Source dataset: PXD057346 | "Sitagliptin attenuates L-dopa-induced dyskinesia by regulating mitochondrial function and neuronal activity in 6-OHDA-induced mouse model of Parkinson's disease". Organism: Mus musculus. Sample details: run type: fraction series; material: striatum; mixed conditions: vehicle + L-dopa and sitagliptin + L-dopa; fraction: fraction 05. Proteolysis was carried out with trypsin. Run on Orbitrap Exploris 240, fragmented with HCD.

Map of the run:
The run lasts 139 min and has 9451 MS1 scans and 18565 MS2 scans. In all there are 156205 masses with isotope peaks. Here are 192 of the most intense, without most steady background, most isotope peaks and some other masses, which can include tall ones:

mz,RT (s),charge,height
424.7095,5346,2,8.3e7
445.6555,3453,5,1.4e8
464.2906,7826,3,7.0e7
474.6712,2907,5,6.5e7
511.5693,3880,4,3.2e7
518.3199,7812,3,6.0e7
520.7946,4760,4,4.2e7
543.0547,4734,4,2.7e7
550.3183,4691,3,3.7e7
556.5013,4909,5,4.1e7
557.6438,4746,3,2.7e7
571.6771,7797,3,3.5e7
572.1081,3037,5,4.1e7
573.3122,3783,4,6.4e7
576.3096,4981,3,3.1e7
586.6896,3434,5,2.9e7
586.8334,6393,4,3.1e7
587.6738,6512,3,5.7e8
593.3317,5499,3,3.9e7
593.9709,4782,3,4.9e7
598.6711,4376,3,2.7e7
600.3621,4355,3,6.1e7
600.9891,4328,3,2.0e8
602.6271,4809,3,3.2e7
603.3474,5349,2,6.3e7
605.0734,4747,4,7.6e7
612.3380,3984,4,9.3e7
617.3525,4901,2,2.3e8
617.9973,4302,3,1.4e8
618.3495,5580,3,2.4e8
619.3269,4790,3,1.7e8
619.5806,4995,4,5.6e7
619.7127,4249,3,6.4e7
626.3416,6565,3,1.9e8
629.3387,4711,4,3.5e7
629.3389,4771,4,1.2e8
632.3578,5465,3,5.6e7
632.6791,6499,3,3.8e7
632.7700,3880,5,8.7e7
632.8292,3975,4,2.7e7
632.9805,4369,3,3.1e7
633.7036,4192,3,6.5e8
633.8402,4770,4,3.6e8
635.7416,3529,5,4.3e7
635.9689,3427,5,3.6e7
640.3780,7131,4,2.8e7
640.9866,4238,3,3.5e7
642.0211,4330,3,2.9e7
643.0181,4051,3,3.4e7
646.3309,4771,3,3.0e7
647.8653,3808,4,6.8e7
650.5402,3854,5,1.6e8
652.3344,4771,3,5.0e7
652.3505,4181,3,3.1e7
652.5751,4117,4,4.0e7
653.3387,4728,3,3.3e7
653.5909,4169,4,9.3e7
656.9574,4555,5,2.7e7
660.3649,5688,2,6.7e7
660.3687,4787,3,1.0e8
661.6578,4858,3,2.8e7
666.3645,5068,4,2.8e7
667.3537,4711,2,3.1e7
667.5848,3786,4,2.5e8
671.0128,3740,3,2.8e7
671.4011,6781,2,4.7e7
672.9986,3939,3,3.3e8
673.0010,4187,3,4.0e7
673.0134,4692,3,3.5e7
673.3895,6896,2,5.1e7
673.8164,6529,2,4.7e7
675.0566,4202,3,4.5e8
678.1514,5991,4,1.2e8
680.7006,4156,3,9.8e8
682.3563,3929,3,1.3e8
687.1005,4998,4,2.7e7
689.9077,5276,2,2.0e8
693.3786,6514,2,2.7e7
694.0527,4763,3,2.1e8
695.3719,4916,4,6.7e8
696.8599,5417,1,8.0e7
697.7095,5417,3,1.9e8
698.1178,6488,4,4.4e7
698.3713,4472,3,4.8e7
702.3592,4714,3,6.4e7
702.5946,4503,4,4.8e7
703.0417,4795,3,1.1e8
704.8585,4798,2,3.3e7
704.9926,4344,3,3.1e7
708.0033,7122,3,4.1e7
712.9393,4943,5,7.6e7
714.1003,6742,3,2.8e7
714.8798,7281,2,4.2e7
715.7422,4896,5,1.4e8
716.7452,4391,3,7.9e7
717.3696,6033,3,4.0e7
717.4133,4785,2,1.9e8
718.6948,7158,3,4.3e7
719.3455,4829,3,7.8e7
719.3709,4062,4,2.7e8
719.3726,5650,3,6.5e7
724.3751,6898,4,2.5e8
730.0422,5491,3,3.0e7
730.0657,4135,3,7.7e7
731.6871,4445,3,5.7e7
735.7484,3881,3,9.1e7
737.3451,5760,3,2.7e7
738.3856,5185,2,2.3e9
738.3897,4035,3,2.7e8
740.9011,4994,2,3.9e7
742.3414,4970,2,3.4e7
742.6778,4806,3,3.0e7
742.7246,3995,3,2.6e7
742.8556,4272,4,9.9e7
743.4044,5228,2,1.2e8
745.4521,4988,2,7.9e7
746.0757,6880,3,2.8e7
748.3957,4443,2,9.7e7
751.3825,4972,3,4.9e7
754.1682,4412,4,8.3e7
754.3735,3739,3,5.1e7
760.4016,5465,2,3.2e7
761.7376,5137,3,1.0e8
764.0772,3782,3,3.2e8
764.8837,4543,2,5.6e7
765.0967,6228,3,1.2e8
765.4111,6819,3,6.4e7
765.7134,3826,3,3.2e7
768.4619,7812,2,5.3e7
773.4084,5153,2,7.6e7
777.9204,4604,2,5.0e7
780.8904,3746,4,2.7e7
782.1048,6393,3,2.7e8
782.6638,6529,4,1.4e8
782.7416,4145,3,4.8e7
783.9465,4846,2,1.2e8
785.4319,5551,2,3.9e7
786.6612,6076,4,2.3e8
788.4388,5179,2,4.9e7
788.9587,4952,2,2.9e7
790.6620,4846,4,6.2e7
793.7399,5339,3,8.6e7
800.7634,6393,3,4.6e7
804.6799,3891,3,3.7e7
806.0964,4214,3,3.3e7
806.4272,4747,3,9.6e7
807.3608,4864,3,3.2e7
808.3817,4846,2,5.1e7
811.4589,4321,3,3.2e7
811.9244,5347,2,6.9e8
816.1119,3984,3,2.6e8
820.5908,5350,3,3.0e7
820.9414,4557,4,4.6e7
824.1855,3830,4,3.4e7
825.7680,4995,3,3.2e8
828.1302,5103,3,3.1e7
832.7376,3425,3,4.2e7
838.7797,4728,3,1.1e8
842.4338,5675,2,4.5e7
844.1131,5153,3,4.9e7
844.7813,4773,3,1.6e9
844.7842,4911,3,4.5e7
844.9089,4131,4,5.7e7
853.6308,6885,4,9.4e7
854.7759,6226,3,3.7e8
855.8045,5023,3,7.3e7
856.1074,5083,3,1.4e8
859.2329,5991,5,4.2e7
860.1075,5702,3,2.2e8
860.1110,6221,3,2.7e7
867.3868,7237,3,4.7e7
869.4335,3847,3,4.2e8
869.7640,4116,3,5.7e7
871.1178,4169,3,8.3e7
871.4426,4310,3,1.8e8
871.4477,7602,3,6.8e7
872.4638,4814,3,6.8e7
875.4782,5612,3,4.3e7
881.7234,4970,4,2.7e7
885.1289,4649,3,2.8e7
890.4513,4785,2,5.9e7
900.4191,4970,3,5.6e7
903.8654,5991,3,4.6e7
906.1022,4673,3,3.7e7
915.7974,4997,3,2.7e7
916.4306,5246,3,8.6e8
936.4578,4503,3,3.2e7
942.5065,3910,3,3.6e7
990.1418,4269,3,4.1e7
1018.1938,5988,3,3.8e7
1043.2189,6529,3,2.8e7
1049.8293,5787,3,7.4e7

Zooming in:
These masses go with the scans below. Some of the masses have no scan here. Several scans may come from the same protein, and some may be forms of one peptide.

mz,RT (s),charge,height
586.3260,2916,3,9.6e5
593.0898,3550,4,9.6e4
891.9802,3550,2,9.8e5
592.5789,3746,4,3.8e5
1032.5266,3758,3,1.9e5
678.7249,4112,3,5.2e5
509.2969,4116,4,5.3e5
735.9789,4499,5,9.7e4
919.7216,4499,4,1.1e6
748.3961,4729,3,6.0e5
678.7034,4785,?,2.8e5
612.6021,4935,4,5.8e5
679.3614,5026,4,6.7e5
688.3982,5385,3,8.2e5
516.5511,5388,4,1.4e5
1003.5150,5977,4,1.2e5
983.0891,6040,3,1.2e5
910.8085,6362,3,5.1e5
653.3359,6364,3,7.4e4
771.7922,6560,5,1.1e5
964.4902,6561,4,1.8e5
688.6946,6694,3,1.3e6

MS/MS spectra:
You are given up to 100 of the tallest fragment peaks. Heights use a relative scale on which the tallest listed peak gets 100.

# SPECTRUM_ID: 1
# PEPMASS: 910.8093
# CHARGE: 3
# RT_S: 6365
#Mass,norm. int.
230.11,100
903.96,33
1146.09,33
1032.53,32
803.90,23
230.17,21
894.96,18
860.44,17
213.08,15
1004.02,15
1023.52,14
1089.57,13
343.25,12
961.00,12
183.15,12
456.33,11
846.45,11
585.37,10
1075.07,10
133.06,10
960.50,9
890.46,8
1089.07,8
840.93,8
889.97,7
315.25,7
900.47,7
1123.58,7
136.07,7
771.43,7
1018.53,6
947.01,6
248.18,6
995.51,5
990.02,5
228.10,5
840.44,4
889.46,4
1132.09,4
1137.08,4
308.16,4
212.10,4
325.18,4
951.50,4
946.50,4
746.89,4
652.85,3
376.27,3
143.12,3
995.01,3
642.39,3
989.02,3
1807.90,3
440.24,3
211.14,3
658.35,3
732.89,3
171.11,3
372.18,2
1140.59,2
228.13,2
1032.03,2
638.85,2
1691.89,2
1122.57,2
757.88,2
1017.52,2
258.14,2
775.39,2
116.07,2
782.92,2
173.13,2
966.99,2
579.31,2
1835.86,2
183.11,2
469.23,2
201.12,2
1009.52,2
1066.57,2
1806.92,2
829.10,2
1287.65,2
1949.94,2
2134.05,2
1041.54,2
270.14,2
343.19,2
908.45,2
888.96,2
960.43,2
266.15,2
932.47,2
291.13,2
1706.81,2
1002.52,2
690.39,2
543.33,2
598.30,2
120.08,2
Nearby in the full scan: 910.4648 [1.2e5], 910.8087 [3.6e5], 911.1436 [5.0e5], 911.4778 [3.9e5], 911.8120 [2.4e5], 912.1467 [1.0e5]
Peaks accounted for: 230.11: y(2), 903.96: b(15)^2, 1146.09: b(20)^2, 1032.53: b(18)^2, 803.90: b(13)^2, 230.17: tag ion, 894.96: b(15)-H2O^2, 860.44: b(14)^2, 213.08: y(2)-NH3, 1004.02: b(17)^2, 1023.52: b(18)-H2O^2, 1089.57: b(19)^2 13C, 343.25: b(1), 961.00: b(16)^2 13C, 183.15: int. PL-CO, 456.33: b(2), 585.37: b(3), 133.06: y(1), 960.50: b(16)^2, 1089.07: b(19)^2, 315.25: a(1), 900.47: b(6), 771.43: b(5), 995.51: b(17)-H2O^2 13C, 1137.08: b(20)-H2O^2, 212.10: y(2)-H2O, 325.18: y(3)-H2O, 951.50: b(16)-H2O^2, 746.89: b(11)^2, 652.85: b(9)^2, 143.12: int. GL-CO, 995.01: b(17)-H2O^2, 642.39: b(4), 440.24: y(4), 211.14: int. PL, 171.11: int. GL, 372.18: int. SGLN, 1140.59: b(8)-NH3, 228.13: int. LN, 258.14: int. GLS, 775.39: b(12)^2, 173.13: int. LS-CO, 579.31: b(8)^2, 183.11: int. LS-H2O, 201.12: int. LS, 1806.92: b(15), 1287.65: b(9)-NH3, 343.19: y(3), 120.08: imm. F
Leading candidate: (tmt)-LLEGEETRFSTGGLSISGLNPLPN
Reliability: high, 99%
From: Alpha-internexin (Ina, P46660)

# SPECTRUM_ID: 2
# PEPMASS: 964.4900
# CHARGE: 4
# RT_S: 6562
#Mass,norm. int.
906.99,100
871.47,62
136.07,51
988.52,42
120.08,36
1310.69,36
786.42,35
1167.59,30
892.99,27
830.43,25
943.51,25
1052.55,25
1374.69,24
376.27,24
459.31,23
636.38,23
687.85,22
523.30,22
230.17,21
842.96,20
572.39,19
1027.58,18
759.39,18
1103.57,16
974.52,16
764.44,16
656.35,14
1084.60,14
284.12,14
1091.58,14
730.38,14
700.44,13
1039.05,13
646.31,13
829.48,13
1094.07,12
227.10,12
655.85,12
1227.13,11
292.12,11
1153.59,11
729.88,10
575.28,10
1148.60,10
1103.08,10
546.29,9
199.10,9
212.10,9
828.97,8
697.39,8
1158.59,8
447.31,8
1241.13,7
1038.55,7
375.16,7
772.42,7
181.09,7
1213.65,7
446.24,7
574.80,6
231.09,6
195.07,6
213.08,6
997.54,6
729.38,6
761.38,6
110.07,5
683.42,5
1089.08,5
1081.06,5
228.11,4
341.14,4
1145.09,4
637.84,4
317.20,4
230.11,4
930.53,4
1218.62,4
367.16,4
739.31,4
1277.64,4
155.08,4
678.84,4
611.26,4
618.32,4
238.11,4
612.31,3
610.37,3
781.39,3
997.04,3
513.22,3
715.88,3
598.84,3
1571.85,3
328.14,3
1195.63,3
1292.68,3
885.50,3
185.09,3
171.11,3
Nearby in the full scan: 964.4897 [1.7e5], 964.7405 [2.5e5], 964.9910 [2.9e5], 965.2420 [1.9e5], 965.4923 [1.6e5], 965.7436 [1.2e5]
Peaks accounted for: 906.99: b(15)^2, 871.47: b(14)^2, 136.07: imm. Y, 988.52: b(16)^2, 120.08: imm. F, 1310.69: y(10)-CH4SO, 786.42: b(12)^2, 1167.59: b(19)^2, 830.43: b(6), 943.51: b(7), 1052.55: b(17)^2, 1374.69: y(10), 376.27: y(1), 459.31: y(2)-CH4SO, 636.38: y(3), 687.85: y(10)^2, 523.30: y(2), 230.17: tag ion, 842.96: b(13)^2, 572.39: y(3)-CH4SO, 1027.58: y(7)-CH4SO, 759.39: b(5), 1103.57: b(18)^2 13C, 764.44: y(4), 656.35: b(10)^2, 1084.60: y(8)-CH4SO, 284.12: int. PEG, 1091.58: y(7), 730.38: b(11)^2 13C, 700.44: y(4)-CH4SO, 646.31: b(4), 829.48: y(5)-CH4SO, 1094.07: b(18)-H2O^2, 227.10: int. PE, 655.85: y(10)-CH4SO^2, 292.12: int. YQ, 729.88: b(11)^2, 575.28: b(3), 1148.60: y(8), 1103.08: b(18)^2, 546.29: y(7)^2, 199.10: int. PT, 212.10: int. QT-H2O, 1158.59: b(19)-H2O^2, 1241.13: b(20)^2, 181.09: int. PT-H2O, 1213.65: y(9)-CH4SO, 446.24: b(2), 574.80: y(8)^2, 231.09: int. TE, 213.08: int. TE-H2O, 729.38: y(11)-CH4SO^2, 761.38: y(11)^2, 317.20: b(1), 230.11: int. QT, 930.53: y(6)-CH4SO, 1277.64: y(9), 155.08: int. GP, 678.84: y(10)-H2O^2, 611.26: int. PEGPTE, 618.32: a(4), 598.84: b(9)^2, 1571.85: b(12), 328.14: int. PTE, 171.11: int. LG
Leading candidate: (tmt)-SEEALALPRDFLLGAYQTEFPEGPTEQLM(ox)K(tmt)
Reliability: high, 99%
From: Bifunctional epoxide hydrolase 2 (Ephx2, P34914)

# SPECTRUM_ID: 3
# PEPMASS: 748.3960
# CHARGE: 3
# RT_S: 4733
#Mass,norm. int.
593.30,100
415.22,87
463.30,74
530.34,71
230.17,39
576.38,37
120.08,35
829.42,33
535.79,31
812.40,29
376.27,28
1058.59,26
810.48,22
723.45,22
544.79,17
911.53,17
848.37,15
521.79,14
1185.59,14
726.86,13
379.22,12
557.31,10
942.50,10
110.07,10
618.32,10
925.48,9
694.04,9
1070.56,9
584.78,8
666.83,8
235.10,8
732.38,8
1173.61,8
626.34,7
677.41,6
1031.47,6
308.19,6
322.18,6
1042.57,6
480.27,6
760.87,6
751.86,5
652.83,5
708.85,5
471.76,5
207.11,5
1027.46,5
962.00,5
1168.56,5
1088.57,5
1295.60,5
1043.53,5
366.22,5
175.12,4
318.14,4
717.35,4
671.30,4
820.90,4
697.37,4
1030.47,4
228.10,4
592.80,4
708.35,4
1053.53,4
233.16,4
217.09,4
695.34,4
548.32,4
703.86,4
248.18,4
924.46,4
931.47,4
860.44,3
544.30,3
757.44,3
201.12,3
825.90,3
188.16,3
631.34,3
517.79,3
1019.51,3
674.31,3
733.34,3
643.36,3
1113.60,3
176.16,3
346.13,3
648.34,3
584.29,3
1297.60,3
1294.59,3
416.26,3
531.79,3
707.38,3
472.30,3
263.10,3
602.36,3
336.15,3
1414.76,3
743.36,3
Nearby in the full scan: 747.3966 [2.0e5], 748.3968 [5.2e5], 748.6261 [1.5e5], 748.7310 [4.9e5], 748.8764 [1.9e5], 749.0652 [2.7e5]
Peaks accounted for: 593.30: b(8)^2, 415.22: b(5)^2, 463.30: y(2), 230.17: tag ion, 576.38: y(3), 120.08: imm. F, 829.42: b(5), 535.79: b(7)^2, 812.40: b(5)-NH3, 376.27: y(1), 1058.59: y(7), 810.48: y(5), 723.45: y(4), 911.53: y(6), 1185.59: b(8), 942.50: b(6), 925.48: b(6)-NH3, 1070.56: b(7), 584.78: b(8)-NH3^2, 666.83: b(9)^2, 235.10: int. SF, 1173.61: y(8), 626.34: b(3)-NH3, 322.18: b(3)^2, 1042.57: a(7), 760.87: b(11)^2, 751.86: b(11)-H2O^2, 708.85: b(10)-NH3^2, 471.76: b(6)^2, 207.11: int. SF-CO, 1168.56: b(8)-NH3, 318.14: int. FTS-H2O, 717.35: b(10)^2, 697.37: b(4)-NH3, 708.35: b(10)-H2O^2, 1053.53: b(7)-NH3, 217.09: int. SF-H2O, 201.12: int. IS, 825.90: b(12)-NH3^2, 643.36: b(3), 584.29: b(8)-H2O^2, 263.10: int. N(deam)F, 336.15: int. FTS, 1414.76: y(10)
Leading candidate: (tmt)-QREADIQN(deam)FTSFISK(tmt)
Reliability: high, 98%
From: Enoyl-CoA delta isomerase 1, mitochondrial (Eci1, P42125)

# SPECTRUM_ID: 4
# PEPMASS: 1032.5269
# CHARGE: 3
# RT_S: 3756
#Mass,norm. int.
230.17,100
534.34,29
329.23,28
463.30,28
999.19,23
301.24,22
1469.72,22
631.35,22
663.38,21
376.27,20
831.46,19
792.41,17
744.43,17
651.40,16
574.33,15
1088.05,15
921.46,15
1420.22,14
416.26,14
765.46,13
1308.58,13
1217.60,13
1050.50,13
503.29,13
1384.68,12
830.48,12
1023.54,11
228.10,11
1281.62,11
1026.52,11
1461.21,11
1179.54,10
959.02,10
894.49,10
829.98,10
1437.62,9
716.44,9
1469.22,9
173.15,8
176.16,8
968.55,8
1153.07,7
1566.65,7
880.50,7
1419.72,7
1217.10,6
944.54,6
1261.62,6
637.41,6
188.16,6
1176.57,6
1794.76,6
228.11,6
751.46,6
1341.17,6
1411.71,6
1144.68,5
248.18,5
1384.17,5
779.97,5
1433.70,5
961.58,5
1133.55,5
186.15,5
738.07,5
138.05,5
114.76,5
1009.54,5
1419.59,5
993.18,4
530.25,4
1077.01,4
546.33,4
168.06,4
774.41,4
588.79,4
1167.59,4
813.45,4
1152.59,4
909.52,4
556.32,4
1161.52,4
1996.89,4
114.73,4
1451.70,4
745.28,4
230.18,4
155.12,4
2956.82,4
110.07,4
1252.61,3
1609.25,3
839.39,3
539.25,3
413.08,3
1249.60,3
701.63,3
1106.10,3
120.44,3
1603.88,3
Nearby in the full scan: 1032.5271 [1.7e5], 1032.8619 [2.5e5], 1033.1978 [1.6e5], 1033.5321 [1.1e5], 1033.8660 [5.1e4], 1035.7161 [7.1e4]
Peaks accounted for: 230.17: tag ion, 534.34: y(3), 329.23: b(1), 463.30: y(2), 301.24: a(1), 631.35: b(5), 663.38: y(4), 376.27: y(1), 831.46: b(7), 792.41: y(5), 744.43: b(6), 651.40: b(9)^2, 574.33: b(4), 1088.05: b(15)^2, 921.46: y(6), 416.26: b(2), 765.46: b(10)^2, 1308.58: y(9), 1217.60: b(17)^2 13C, 1050.50: y(7), 503.29: b(3), 1384.68: y(20)^2 13C, 830.48: b(11)^2 13C, 1023.54: b(14)^2, 1281.62: b(18)^2, 1026.52: p-H2O^3, 1179.54: y(8), 959.02: b(13)^2, 894.49: b(12)^2, 829.98: b(11)^2, 1437.62: y(10), 716.44: a(6), 1566.65: y(11), 1217.10: b(17)^2, 944.54: b(8), 1261.62: y(17)^2, 1176.57: y(15)^2, 1794.76: y(12), 1384.17: y(20)^2, 546.33: a(4), 774.41: y(5)-H2O, 813.45: b(7)-H2O, 1152.59: b(16)^2, 556.32: b(4)-H2O, 1161.52: y(8)-H2O, 1252.61: y(17)-H2O^2
Leading candidate: (tmt)-VSSAGLSLK(tmt)K(succ)EEEEEEEEASK(tmt)
Reliability: fairly high, 90%
From: Alpha-internexin (Ina, P46660)

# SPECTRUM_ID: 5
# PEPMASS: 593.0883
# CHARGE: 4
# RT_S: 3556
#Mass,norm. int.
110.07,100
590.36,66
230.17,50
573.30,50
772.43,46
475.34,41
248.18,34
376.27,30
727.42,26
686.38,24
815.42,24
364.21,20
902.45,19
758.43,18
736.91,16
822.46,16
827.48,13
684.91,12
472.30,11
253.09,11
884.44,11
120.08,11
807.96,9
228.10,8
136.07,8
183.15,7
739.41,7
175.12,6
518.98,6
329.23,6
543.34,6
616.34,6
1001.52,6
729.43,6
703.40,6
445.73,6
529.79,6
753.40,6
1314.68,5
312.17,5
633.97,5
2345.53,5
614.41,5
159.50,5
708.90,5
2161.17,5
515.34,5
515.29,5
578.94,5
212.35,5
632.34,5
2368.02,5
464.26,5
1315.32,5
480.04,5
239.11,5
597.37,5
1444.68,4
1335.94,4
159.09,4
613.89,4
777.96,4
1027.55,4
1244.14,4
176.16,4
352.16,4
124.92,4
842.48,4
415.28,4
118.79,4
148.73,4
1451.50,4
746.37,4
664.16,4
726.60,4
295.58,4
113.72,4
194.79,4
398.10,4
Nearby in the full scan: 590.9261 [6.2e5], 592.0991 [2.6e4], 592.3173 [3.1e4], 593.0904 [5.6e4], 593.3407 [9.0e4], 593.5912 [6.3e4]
Peaks accounted for: 110.07: imm. H, 590.36: y(3), 230.17: tag ion, 573.30: b(3), 772.43: b(11)^2, 475.34: y(2), 376.27: y(1), 727.42: y(4), 686.38: b(4), 815.42: b(5), 364.21: y(4)^2, 902.45: b(6), 736.91: b(10)^2, 684.91: y(9)^2, 472.30: int. GK(tmt)G, 253.09: int. HD, 884.44: b(6)-H2O, 518.98: y(11)^3, 329.23: b(1), 543.34: int. GK(tmt)GA, 1001.52: b(7), 632.34: b(14)^3, 777.96: y(11)^2, 352.16: int. VHD, 842.48: y(12)^2, 415.28: int. GK(tmt)
Leading candidate: (tmt)-VEDLESVGK(tmt)GAVHDVK(tmt)
Reliability: high, 99%
From: Dermcidin (DCD, P81605, Homo sapiens), a common contaminant

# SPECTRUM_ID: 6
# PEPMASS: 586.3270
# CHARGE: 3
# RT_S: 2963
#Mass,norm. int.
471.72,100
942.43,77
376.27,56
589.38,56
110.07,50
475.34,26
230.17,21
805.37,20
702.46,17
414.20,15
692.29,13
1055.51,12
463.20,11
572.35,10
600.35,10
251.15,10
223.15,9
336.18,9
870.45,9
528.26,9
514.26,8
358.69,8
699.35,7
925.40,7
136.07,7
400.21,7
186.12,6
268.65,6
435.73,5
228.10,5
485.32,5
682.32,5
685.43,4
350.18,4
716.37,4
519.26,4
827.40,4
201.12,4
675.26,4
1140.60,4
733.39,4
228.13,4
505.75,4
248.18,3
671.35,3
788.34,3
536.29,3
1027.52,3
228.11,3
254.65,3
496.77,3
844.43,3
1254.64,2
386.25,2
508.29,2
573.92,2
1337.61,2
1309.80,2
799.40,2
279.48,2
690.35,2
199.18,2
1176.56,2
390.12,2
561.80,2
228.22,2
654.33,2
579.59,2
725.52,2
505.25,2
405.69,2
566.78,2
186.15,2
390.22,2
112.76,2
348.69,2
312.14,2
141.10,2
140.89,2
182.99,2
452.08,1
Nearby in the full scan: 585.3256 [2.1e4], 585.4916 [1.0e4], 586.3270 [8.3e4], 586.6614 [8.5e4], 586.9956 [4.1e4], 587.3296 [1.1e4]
Peaks accounted for: 471.72: b(7)^2, 942.43: b(7), 376.27: y(1), 589.38: y(3), 110.07: imm. H, 475.34: y(2), 230.17: tag ion, 702.46: y(4), 414.20: b(6)^2, 1055.51: b(8), 463.20: b(7)-NH3^2, 572.35: y(3)-NH3, 251.15: b(2), 223.15: a(2), 528.26: b(8)^2, 699.35: b(5), 925.40: b(7)-NH3, 136.07: imm. Y, 268.65: b(4)^2, 682.32: b(5)-NH3, 685.43: y(4)-NH3, 350.18: b(5)^2, 519.26: b(4)-NH3, 827.40: b(6), 228.13: int. LN, 671.35: a(5), 536.29: b(4), 1027.52: a(8), 508.29: a(4), 799.40: a(6), 405.69: b(6)-NH3^2, 390.22: b(3)-NH3
Leading candidate: HLREYQDLLNVK(tmt)
Reliability: high, 99%
From: Alpha-internexin (Ina, P46660) (or a close relative)

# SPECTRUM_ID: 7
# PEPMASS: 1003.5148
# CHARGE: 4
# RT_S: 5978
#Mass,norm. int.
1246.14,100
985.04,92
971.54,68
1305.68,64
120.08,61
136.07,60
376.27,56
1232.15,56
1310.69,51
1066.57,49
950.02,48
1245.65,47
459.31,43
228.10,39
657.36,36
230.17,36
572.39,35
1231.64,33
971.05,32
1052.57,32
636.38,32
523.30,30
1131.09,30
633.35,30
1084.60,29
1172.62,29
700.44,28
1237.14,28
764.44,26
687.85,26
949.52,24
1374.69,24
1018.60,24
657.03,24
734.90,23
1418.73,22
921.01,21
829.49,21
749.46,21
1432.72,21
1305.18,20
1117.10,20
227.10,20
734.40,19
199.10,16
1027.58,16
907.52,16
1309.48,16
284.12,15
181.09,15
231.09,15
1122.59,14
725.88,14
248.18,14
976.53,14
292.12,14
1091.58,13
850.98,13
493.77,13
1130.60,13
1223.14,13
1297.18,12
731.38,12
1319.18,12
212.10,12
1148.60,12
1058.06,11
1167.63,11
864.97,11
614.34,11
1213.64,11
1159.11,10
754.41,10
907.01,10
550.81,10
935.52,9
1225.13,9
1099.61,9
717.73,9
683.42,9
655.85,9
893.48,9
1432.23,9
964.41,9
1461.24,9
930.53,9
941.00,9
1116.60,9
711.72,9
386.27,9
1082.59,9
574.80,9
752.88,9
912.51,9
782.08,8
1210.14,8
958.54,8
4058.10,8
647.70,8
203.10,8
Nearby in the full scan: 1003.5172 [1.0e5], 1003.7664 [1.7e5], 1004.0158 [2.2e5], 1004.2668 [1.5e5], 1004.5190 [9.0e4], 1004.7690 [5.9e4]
Compared with scan 2, the neutral mass is about 156.10 Da heavier. Shared peaks include scan 2's y(2), y(3), y(4), y(7), y(8), y(8)^2, y(10) and y(10)^2. Shifted by that mass, divided by the ion's charge: scan 2's b(3) to 731.38 (b(4) here), b(7) to 1099.61 (b(8) here), b(10)^2 to 734.40 (b(11)^2 here), b(13)^2 to 921.01 (b(14)^2 here), b(14)^2 to 949.52 (b(15)^2 here).
Peaks accounted for: 1246.14: b(20)^2 13C, 985.04: b(16)^2, 120.08: imm. F, 136.07: imm. Y, 376.27: y(1), 1310.69: y(10)-CH4SO, 1066.57: b(17)^2, 950.02: b(15)^2 13C, 1245.65: b(20)^2, 459.31: y(2)-CH4SO, 657.36: b(16)^3 13C, 230.17: tag ion, 572.39: y(3)-CH4SO, 636.38: y(3), 523.30: y(2), 1131.09: b(18)^2 13C, 633.35: b(15)^3, 1084.60: y(8)-CH4SO, 700.44: y(4)-CH4SO, 1237.14: b(20)-NH3^2, 764.44: y(4), 687.85: y(10)^2, 949.52: b(15)^2, 1374.69: y(10), 657.03: b(16)^3, 734.90: b(11)^2 13C, 921.01: b(14)^2, 829.49: y(5)-CH4SO, 1432.72: b(23)^2 13C, 227.10: int. PE, 734.40: b(11)^2, 199.10: int. PT, 1027.58: y(7)-CH4SO, 284.12: int. PEG, 181.09: int. PT-H2O, 231.09: int. TE, 725.88: b(11)-NH3^2, 976.53: y(6)-H2O, 292.12: int. YQ, 1091.58: y(7), 493.77: b(7)^2, 1130.60: b(18)^2, 731.38: b(4), 1319.18: b(21)^2, 1148.60: y(8), 1058.06: b(17)-NH3^2, 614.34: b(14)^3, 1213.64: y(9)-CH4SO, 1099.61: b(8), 655.85: y(10)-CH4SO^2, 893.48: y(5), 1432.23: b(23)^2, 930.53: y(6)-CH4SO, 941.00: b(15)-NH3^2, 386.27: b(1), 1082.59: b(8)-NH3, 574.80: y(8)^2, 752.88: y(11)-NH3^2, 912.51: b(14)-NH3^2, 203.10: int. TE-CO
Leading candidate: (tmt)-RSEEALALPRDFLLGAYQTEFPEGPTEQLM(ox)K(tmt)
Reliability: high, 99%
From: Bifunctional epoxide hydrolase 2 (Ephx2, P34914)

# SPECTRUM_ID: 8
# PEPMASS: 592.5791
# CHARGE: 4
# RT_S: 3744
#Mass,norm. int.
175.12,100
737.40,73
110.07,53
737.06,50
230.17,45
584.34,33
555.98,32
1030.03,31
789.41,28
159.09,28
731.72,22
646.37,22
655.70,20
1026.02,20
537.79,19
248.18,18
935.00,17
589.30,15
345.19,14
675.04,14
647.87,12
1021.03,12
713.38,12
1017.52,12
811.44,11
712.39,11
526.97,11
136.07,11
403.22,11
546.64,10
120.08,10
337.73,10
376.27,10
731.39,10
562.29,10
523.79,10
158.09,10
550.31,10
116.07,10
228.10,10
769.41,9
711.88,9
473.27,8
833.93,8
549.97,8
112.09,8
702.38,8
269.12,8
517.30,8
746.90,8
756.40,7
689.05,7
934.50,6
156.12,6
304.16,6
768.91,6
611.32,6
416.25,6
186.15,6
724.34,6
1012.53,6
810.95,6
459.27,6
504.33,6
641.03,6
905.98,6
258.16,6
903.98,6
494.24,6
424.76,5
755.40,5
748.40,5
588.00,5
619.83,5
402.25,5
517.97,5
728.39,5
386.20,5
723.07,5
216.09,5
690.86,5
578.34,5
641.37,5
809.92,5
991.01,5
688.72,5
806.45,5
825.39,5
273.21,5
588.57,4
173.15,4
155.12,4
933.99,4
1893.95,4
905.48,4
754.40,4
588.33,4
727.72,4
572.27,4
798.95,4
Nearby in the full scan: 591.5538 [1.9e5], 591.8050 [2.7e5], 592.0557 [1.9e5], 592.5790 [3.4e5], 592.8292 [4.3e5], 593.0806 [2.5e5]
Peaks accounted for: 175.12: y(1), 230.17: tag ion, 555.98: b(8)^3, 789.41: y(6), 159.09: imm. W, 655.70: b(10)^3, 537.79: b(5)^2, 589.30: y(4), 345.19: b(1), 675.04: y(12)^3, 712.39: y(9)^2 13C, 526.97: b(7)^3, 403.22: y(3), 120.08: imm. F, 158.09: y(1)-NH3, 769.41: y(10)^2 13C, 711.88: y(9)^2, 473.27: b(4)^2, 112.09: imm. R-NH3, 702.38: y(5), 689.05: b(11)^3 13C, 304.16: y(2), 768.91: y(10)^2, 611.32: b(6)^2, 416.25: b(3)^2, 386.20: y(3)-NH3, 688.72: b(11)^3, 588.57: p-NH3^4 13C, 588.33: p-NH3^4, 572.27: y(4)-NH3
Leading candidate: (tmt)-DK(tmt)ENEFK(tmt)SLWVER
Reliability: high, 99%
From: Dedicator of cytokinesis protein 4 (Dock4, P59764)

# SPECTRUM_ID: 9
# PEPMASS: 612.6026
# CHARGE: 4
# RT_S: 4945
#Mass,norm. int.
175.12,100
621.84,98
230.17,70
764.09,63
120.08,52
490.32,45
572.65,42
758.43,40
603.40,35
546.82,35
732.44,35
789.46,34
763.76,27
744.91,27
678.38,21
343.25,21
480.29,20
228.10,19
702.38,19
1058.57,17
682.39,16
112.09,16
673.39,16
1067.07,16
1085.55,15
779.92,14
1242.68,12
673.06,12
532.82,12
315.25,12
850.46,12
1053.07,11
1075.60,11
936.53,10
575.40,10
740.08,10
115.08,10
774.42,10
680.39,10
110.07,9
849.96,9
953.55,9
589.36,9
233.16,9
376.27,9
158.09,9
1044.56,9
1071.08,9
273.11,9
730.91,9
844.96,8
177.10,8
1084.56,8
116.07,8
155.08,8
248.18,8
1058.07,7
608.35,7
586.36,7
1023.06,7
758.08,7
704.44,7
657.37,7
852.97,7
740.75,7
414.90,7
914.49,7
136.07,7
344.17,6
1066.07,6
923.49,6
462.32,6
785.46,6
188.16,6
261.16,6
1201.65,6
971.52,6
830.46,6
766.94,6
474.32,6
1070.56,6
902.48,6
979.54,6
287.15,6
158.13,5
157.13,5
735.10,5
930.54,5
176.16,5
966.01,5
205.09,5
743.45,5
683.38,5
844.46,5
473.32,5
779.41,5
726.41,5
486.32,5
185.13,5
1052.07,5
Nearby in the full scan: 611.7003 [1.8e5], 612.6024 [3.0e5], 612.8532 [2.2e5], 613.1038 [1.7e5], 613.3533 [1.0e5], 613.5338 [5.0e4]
Peaks accounted for: 175.12: y(1), 621.84: y(9)^2, 230.17: tag ion, 120.08: imm. F, 490.32: b(2), 572.65: y(13)^3, 758.43: b(16)^3, 603.40: b(3), 546.82: b(7)^2, 732.44: b(4), 789.46: b(5), 744.91: b(11)^2, 678.38: y(10)^2, 343.25: b(1), 480.29: y(6)^2, 702.38: y(16)^3, 682.39: b(14)^3, 112.09: imm. R-NH3, 1242.68: y(9), 315.25: a(1), 850.46: y(13)-NH3^2 13C, 1053.07: y(16)^2, 1075.60: b(7)-NH3, 936.53: b(6), 575.40: a(3), 680.39: b(10)^2, 849.96: y(13)-NH3^2, 233.16: int. FL-CO, 158.09: y(1)-NH3, 1044.56: y(16)-NH3^2, 273.11: y(2)-NH3, 844.96: b(13)^2 13C, 177.10: int. GF-CO, 155.08: int. PG, 608.35: p-NH3^4, 704.44: a(4), 414.90: y(9)^3, 914.49: y(14)-NH3^2, 462.32: a(2), 261.16: int. FL, 979.54: y(15)^2, 205.09: int. GF, 743.45: y(4)-NH3, 844.46: b(13)^2, 486.32: int. QK(tmt)
Leading candidate: (tmt)-LFLEGFRLPGEAQK(tmt)IDR
Reliability: high, 99%
From: Brefeldin A-inhibited guanine nucleotide-exchange protein 1 (Arfgef1, G3X9K3)

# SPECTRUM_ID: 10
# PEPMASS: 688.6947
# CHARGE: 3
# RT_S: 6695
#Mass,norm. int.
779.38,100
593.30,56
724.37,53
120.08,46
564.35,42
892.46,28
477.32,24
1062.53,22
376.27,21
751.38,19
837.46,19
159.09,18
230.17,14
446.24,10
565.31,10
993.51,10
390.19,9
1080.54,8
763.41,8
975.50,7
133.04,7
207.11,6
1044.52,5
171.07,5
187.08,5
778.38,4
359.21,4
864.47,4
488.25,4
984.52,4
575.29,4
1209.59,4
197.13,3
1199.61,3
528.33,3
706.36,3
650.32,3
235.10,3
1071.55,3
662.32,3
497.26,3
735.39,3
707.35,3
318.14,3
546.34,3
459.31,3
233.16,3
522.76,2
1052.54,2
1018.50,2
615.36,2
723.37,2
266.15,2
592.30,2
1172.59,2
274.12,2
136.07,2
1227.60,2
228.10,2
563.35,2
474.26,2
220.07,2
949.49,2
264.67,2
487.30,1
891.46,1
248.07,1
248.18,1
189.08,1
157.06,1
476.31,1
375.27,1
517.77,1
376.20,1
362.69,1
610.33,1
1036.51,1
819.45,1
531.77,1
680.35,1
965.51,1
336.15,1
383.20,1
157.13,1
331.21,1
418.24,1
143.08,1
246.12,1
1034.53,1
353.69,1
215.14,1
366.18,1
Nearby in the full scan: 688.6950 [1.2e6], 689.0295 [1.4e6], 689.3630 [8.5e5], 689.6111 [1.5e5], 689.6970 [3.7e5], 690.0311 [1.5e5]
Peaks accounted for: 779.38: b(4), 593.30: b(3), 724.37: y(4), 120.08: imm. F, 564.35: y(3), 892.46: b(5), 477.32: y(2), 1062.53: b(7)-H2O, 376.27: y(1), 751.38: a(4), 837.46: y(5), 159.09: imm. W, 230.17: tag ion, 446.24: b(2), 565.31: a(3), 993.51: b(6), 1080.54: b(7), 975.50: b(6)-H2O, 133.04: imm. C(cam), 207.11: int. SF-CO, 171.07: int. TS-H2O, 359.21: b(1), 864.47: a(5), 984.52: y(6), 575.29: b(3)-H2O, 1209.59: b(8)-H2O, 197.13: int. IT-H2O, 1199.61: a(8), 706.36: y(4)-H2O, 235.10: int. SF, 1071.55: y(7), 707.35: y(4)-NH3, 318.14: int. TSF-H2O, 546.34: y(3)-H2O, 459.31: y(2)-H2O, 1052.54: a(7), 1172.59: y(8), 274.12: int. LC(cam), 1227.60: b(8), 220.07: int. C(cam)S-CO, 248.07: int. C(cam)S, 189.08: int. TS, 362.69: y(4)^2, 819.45: y(5)-H2O, 965.51: a(6), 336.15: int. TSF, 331.21: a(1), 418.24: a(2), 246.12: int. LC(cam)-CO, 353.69: y(4)-H2O^2, 215.14: int. IT
Leading candidate: (tmt)-ESFWITSFLC(cam)STK(tmt)
Reliability: high, 99%
From: Dedicator of cytokinesis protein 4 (Dock4, P59764)

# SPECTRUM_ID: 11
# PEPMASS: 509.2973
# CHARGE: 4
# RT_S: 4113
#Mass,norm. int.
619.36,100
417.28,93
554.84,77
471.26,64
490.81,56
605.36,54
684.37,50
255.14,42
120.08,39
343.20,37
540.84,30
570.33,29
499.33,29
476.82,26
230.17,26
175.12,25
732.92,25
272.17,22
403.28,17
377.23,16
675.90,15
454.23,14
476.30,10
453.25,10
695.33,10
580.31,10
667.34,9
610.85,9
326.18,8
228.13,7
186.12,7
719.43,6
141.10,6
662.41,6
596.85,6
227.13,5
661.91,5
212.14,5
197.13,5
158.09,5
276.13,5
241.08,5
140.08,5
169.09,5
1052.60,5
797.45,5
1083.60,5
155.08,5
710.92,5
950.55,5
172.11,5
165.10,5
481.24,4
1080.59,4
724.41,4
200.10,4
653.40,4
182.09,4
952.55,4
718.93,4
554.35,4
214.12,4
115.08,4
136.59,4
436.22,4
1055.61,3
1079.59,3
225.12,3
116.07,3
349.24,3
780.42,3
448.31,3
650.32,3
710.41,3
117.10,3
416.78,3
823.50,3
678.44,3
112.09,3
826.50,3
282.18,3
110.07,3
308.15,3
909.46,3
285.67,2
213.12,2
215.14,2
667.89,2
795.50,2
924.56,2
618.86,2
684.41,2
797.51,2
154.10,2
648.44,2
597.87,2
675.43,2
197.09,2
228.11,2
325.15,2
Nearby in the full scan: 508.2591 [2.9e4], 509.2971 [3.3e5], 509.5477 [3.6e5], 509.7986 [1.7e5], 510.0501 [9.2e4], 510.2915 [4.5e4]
Peaks accounted for: 619.36: b(6)^2, 417.28: b(3)^2, 554.84: b(5)^2, 471.26: y(4), 490.81: b(4)^2, 684.37: y(6), 255.14: y(2)-NH3, 120.08: imm. F, 343.20: y(3), 570.33: y(5), 230.17: tag ion, 175.12: y(1), 732.92: b(8)^2, 272.17: y(2), 377.23: b(1), 675.90: b(7)^2, 454.23: y(4)-NH3, 476.30: b(2), 453.25: y(4)-H2O, 667.34: y(6)-NH3, 610.85: b(6)-NH3^2, 326.18: y(3)-NH3, 228.13: int. LN, 186.12: int. NV-CO, 141.10: int. AP-CO, 158.09: y(1)-NH3, 276.13: int. FQ, 169.09: int. AP, 797.45: y(7), 172.11: y(3)^2, 724.41: b(8)-NH3^2, 200.10: int. QA, 214.12: int. NV, 136.59: y(2)^2, 349.24: a(1), 780.42: y(7)-NH3, 448.31: a(2), 112.09: imm. R-NH3, 909.46: y(8)-NH3, 285.67: y(5)^2
Leading candidate: (tmt)-FVK(tmt)FQELNVQAPR
Reliability: high, 99%
From: Leucine-rich glioma-inactivated protein 1 (Lgi1, Q9JIA1)

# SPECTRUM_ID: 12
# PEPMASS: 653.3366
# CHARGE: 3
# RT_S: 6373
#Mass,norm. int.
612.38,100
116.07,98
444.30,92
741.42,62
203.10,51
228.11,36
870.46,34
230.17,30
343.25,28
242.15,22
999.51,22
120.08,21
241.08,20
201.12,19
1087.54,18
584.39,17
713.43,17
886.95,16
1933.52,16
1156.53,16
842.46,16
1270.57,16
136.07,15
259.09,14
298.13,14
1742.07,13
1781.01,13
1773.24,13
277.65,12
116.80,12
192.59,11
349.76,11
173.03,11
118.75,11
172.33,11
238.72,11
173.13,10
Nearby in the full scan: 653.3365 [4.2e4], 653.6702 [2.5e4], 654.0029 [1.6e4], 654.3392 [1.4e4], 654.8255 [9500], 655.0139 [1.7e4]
Peaks accounted for: 612.38: b(4), 116.07: y(1), 444.30: b(2), 741.42: b(5), 203.10: y(2), 870.46: b(6), 230.17: tag ion, 343.25: b(1), 242.15: int. LQ, 999.51: b(7), 241.08: int. EE-H2O, 201.12: int. SL, 584.39: a(4), 713.43: a(5), 842.46: a(6), 259.09: int. EE, 298.13: int. PAE, 173.13: int. SL-CO
Leading candidate: (tmt)-LTPAEEESN(deam)SLQLLSP
Reliability: medium, 65%
Alternative assignments: (tmt)-LTPAEEESNSLQ(deam)LLSP (very low, 10%); (tmt)-LTPAEEESNSLQLLSP as its M+1 isotope (very low, 10%)
From: Metaxin (Mtx3, D3YTP3)

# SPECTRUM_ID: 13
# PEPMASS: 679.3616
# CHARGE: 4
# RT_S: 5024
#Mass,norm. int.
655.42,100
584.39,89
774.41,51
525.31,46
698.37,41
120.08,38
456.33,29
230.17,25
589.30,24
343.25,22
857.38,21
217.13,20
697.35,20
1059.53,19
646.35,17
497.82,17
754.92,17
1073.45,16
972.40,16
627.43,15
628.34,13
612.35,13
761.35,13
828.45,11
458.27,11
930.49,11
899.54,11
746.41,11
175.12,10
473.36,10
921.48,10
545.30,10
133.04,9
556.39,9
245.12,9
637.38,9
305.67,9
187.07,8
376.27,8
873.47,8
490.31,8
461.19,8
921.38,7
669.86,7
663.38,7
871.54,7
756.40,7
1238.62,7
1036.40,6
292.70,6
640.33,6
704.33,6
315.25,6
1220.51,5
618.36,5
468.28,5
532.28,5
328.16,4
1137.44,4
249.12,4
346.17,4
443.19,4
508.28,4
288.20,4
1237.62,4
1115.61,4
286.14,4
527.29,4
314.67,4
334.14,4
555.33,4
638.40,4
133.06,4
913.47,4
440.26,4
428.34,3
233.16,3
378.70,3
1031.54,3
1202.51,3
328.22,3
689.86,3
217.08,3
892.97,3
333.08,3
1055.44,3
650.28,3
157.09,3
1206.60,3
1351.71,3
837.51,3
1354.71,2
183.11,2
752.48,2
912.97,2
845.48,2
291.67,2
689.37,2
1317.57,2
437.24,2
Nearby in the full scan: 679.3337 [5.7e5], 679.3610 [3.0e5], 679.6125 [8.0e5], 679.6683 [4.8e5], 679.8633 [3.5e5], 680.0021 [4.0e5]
Peaks accounted for: 774.41: b(5), 698.37: y(8)^2, 120.08: imm. F, 230.17: tag ion, 343.25: b(1), 1059.53: b(8), 646.35: b(4), 497.82: y(4)^2, 754.92: y(9)^2, 628.34: b(4)-H2O, 612.35: y(6)^2, 828.45: y(10)^2, 458.27: b(2), 930.49: b(7), 746.41: a(5), 921.48: y(12)^2, 545.30: b(3), 637.38: y(3), 376.27: y(1), 873.47: b(6), 490.31: y(2), 669.86: y(7)^2, 756.40: b(5)-H2O, 315.25: a(1), 618.36: a(4), 286.14: int. VGE, 527.29: b(3)-H2O, 334.14: int. GEF, 555.33: y(5)^2, 913.47: b(7)-NH3, 1031.54: a(8), 689.86: y(8)-NH3^2, 892.97: y(11)^2, 1206.60: b(9), 912.97: y(12)-NH3^2, 845.48: a(6), 689.37: y(8)-H2O^2
Leading candidate: (tmt)-LDSTQVGEFLGDNDK(tmt)FNK(tmt)
Reliability: high, 99%
From: Brefeldin A-inhibited guanine nucleotide-exchange protein 1 (Arfgef1, G3X9K3)
Likely interfering peptide: (tmt)-LLQAPFTDC(cam)GDGPM(ox)LR/3 at m/z 679.33, with 175.12: y(1), 288.20: y(2), 456.33: b(2), 532.28: y(4), 584.39: b(3), 589.30: y(5), 655.42: b(4), 704.33: y(6), 752.48: b(5), 761.35: y(7), 899.54: b(6), 921.38: y(8), 1036.40: y(9), 1115.61: b(8), 1137.44: y(10)

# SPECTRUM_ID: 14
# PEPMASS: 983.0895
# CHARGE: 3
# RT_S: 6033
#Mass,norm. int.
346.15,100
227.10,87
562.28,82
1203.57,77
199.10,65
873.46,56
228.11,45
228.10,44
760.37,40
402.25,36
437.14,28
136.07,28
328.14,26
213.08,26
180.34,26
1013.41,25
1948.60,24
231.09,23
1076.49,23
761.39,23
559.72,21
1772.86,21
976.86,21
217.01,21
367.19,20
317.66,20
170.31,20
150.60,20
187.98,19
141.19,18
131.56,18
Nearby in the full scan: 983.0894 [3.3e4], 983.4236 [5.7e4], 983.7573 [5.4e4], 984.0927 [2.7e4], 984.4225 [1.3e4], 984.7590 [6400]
Peaks accounted for: no assignments
Leading candidate: no peptide assigned

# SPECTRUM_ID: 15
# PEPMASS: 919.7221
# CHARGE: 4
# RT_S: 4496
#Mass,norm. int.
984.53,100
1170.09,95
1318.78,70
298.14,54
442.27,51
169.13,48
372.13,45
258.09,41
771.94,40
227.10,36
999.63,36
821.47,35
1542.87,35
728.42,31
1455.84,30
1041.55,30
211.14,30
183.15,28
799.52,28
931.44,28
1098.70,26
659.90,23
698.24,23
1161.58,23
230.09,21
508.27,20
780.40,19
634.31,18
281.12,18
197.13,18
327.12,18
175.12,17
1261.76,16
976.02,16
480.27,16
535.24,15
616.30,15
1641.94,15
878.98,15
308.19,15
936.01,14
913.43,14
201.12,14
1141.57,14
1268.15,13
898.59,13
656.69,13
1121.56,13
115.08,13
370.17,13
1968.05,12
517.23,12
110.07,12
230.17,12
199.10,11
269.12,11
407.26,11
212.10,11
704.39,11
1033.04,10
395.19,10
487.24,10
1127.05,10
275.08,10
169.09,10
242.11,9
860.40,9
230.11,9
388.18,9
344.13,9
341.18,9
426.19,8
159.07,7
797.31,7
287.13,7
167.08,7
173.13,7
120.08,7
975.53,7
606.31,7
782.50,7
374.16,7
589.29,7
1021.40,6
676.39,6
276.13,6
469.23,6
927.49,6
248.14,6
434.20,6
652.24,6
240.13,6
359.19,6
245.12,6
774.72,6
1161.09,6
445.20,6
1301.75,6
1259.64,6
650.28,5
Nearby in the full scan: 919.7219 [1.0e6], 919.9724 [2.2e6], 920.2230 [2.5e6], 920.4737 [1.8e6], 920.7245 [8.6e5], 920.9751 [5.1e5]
Peaks accounted for: 984.53: y(16)^2, 1170.09: y(19)^2, 1318.78: y(10), 298.14: int. PEA, 442.27: y(4), 169.13: int. PV-CO, 372.13: int. PC(cam)N, 258.09: int. PC(cam), 771.94: y(12)^2, 227.10: int. PE, 999.63: y(7), 821.47: y(13)^2, 1542.87: y(12), 728.42: y(11)^2, 1455.84: y(11), 1041.55: y(17)^2, 211.14: int. PL, 183.15: int. PL-CO, 799.52: y(5), 931.44: b(9), 1098.70: y(8), 659.90: y(10)^2, 698.24: int. PC(cam)NPND, 1161.58: y(19)-NH3^2, 230.09: int. PC(cam)-CO, 508.27: int. PEAPL, 780.40: y(19)^3, 634.31: b(6), 197.13: int. PV, 327.12: int. PND, 175.12: y(1), 1261.76: y(9), 976.02: y(16)-NH3^2, 616.30: b(6)-H2O, 1641.94: y(13), 878.98: y(14)^2, 308.19: int. PLP, 936.01: y(15)^2, 913.43: b(9)-H2O, 201.12: b(2), 1141.57: b(11), 1268.15: y(21)^2, 898.59: y(6), 656.69: y(16)^3, 1121.56: y(18)^2, 1968.05: y(16), 110.07: imm. H, 230.17: tag ion, 199.10: int. PE-CO, 269.12: int. GTQ-H2O, 407.26: int. PLPV, 212.10: int. NP, 1033.04: y(17)-NH3^2, 395.19: int. PEAP, 487.24: b(5), 275.08: int. C(cam)N, 169.09: int. AP, 860.40: b(8), 230.11: int. TQ, 388.18: int. TGTQ, 341.18: b(4)-H2O, 426.19: int. PNDV, 159.07: int. TG, 287.13: int. GTQ, 173.13: a(2), 120.08: imm. F, 975.53: y(16)-H2O^2, 606.31: a(6), 782.50: y(5)-NH3, 374.16: int. FPE, 276.13: int. QF, 469.23: b(5)-H2O, 927.49: y(15)-NH3^2, 248.14: int. QF-CO, 434.20: int. GTQF, 240.13: b(3)-H2O, 359.19: b(4), 245.12: int. FP, 1161.09: y(19)-H2O^2, 445.20: int. FPEA, 1301.75: y(10)-NH3, 1259.64: y(21)-NH3^2, 650.28: int. PNDVSH
Leading candidate: VTGTQFPEAPLPVPC(cam)NPNDVSHGYVTVK(tmt)PGIR
Reliability: high, 99%
From: Bifunctional epoxide hydrolase 2 (Ephx2, P34914)

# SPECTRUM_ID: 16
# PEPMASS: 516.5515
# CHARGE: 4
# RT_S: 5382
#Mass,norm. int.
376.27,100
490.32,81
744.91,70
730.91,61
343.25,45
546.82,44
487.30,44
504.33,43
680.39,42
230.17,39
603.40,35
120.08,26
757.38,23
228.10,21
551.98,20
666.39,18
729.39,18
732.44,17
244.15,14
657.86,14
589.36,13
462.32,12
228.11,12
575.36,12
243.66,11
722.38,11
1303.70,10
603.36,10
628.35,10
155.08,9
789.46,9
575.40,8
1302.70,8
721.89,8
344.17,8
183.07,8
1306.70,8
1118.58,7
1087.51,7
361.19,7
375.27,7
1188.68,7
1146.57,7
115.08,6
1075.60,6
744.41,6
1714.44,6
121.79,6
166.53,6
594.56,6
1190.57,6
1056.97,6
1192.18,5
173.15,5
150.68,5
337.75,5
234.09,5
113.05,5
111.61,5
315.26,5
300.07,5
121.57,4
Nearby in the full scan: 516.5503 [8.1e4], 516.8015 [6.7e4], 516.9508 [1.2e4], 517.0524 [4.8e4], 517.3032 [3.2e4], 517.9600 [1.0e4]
Relative to scan 9, this peptide measures about 384.20 Da lighter. Recurring here: scan 9's b(1), b(2), b(3), b(4), b(5), b(7)^2, b(10)^2 and b(11)^2.
Peaks accounted for: 376.27: y(1), 490.32: b(2), 744.91: b(11)^2, 343.25: b(1), 546.82: b(7)^2, 487.30: y(2)-NH3, 504.33: y(2), 680.39: b(10)^2, 230.17: tag ion, 603.40: b(3), 120.08: imm. F, 732.44: b(4), 244.15: y(2)-NH3^2, 657.86: y(10)-NH3^2, 462.32: a(2), 575.36: y(3), 722.38: y(11)-NH3^2, 603.36: b(8)^2, 155.08: int. PG, 789.46: b(5), 575.40: a(3), 721.89: y(11)-H2O^2, 361.19: int. GFR, 1188.68: b(8)-NH3, 1075.60: b(7)-NH3, 315.26: a(1)
Leading candidate: (tmt)-LFLEGFRLPGEAQK(tmt)
Reliability: high, 99%
From: Brefeldin A-inhibited guanine nucleotide-exchange protein 1 (Arfgef1, G3X9K3)

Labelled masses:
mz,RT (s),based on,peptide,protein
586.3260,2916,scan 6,HLREYQDLLNVK(tmt),Ina (or a close relative)
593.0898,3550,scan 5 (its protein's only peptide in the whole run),(tmt)-VEDLESVGK(tmt)GAVHDVK(tmt),"DCD of Homo sapiens, a contaminant (rests on one peptide)"
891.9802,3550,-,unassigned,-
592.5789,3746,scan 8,(tmt)-DK(tmt)ENEFK(tmt)SLWVER,Dock4
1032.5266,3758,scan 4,(tmt)-VSSAGLSLK(tmt)K(succ)EEEEEEEEASK(tmt),Ina
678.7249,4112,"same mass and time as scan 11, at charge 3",(tmt)-FVK(tmt)FQELNVQAPR,Lgi1
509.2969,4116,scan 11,(tmt)-FVK(tmt)FQELNVQAPR,Lgi1
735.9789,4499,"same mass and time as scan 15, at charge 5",VTGTQFPEAPLPVPC(cam)NPNDVSHGYVTVK(tmt)PGIR,Ephx2
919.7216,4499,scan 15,VTGTQFPEAPLPVPC(cam)NPNDVSHGYVTVK(tmt)PGIR,Ephx2
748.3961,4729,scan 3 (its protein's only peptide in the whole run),(tmt)-QREADIQN(deam)FTSFISK(tmt),Eci1 (rests on one peptide)
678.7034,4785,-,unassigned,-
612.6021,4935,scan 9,(tmt)-LFLEGFRLPGEAQK(tmt)IDR,Arfgef1
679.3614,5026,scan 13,(tmt)-LDSTQVGEFLGDNDK(tmt)FNK(tmt),Arfgef1
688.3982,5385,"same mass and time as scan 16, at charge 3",(tmt)-LFLEGFRLPGEAQK(tmt),Arfgef1
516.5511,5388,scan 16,(tmt)-LFLEGFRLPGEAQK(tmt),Arfgef1
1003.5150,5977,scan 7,(tmt)-RSEEALALPRDFLLGAYQTEFPEGPTEQLM(ox)K(tmt),Ephx2
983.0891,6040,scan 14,unassigned,-
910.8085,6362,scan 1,(tmt)-LLEGEETRFSTGGLSISGLNPLPN,Ina
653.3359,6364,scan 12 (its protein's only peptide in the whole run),(tmt)-LTPAEEESN(deam)SLQLLSP (uncertain),Mtx3 (rests on one peptide)
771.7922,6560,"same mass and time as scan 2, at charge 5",(tmt)-SEEALALPRDFLLGAYQTEFPEGPTEQLM(ox)K(tmt),Ephx2
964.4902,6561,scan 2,(tmt)-SEEALALPRDFLLGAYQTEFPEGPTEQLM(ox)K(tmt),Ephx2
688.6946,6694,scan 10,(tmt)-ESFWITSFLC(cam)STK(tmt),Dock4

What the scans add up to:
- Scans 1, 4 and 6: 3 peptides of Alpha-internexin (Ina, P46660). These scans cover residues 375-386, 399-422 and 439-459 of its 501 residues. 1 of the peptides could also come from a close relative.
- Scans 2, 7 and 15: 3 peptides of Bifunctional epoxide hydrolase 2 (Ephx2, P34914). These scans cover residues 25-55 and 216-247 of its 554 residues.
- Scans 8 and 10: 2 peptides of Dedicator of cytokinesis protein 4 (Dock4, P59764). These scans cover residues 565-577 and 1437-1449 of its 1978 residues.
- Scans 9, 13 and 16: 3 peptides of Brefeldin A-inhibited guanine nucleotide-exchange protein 1 (Arfgef1, G3X9K3). These scans cover residues 740-757 and 780-796 of its 1846 residues.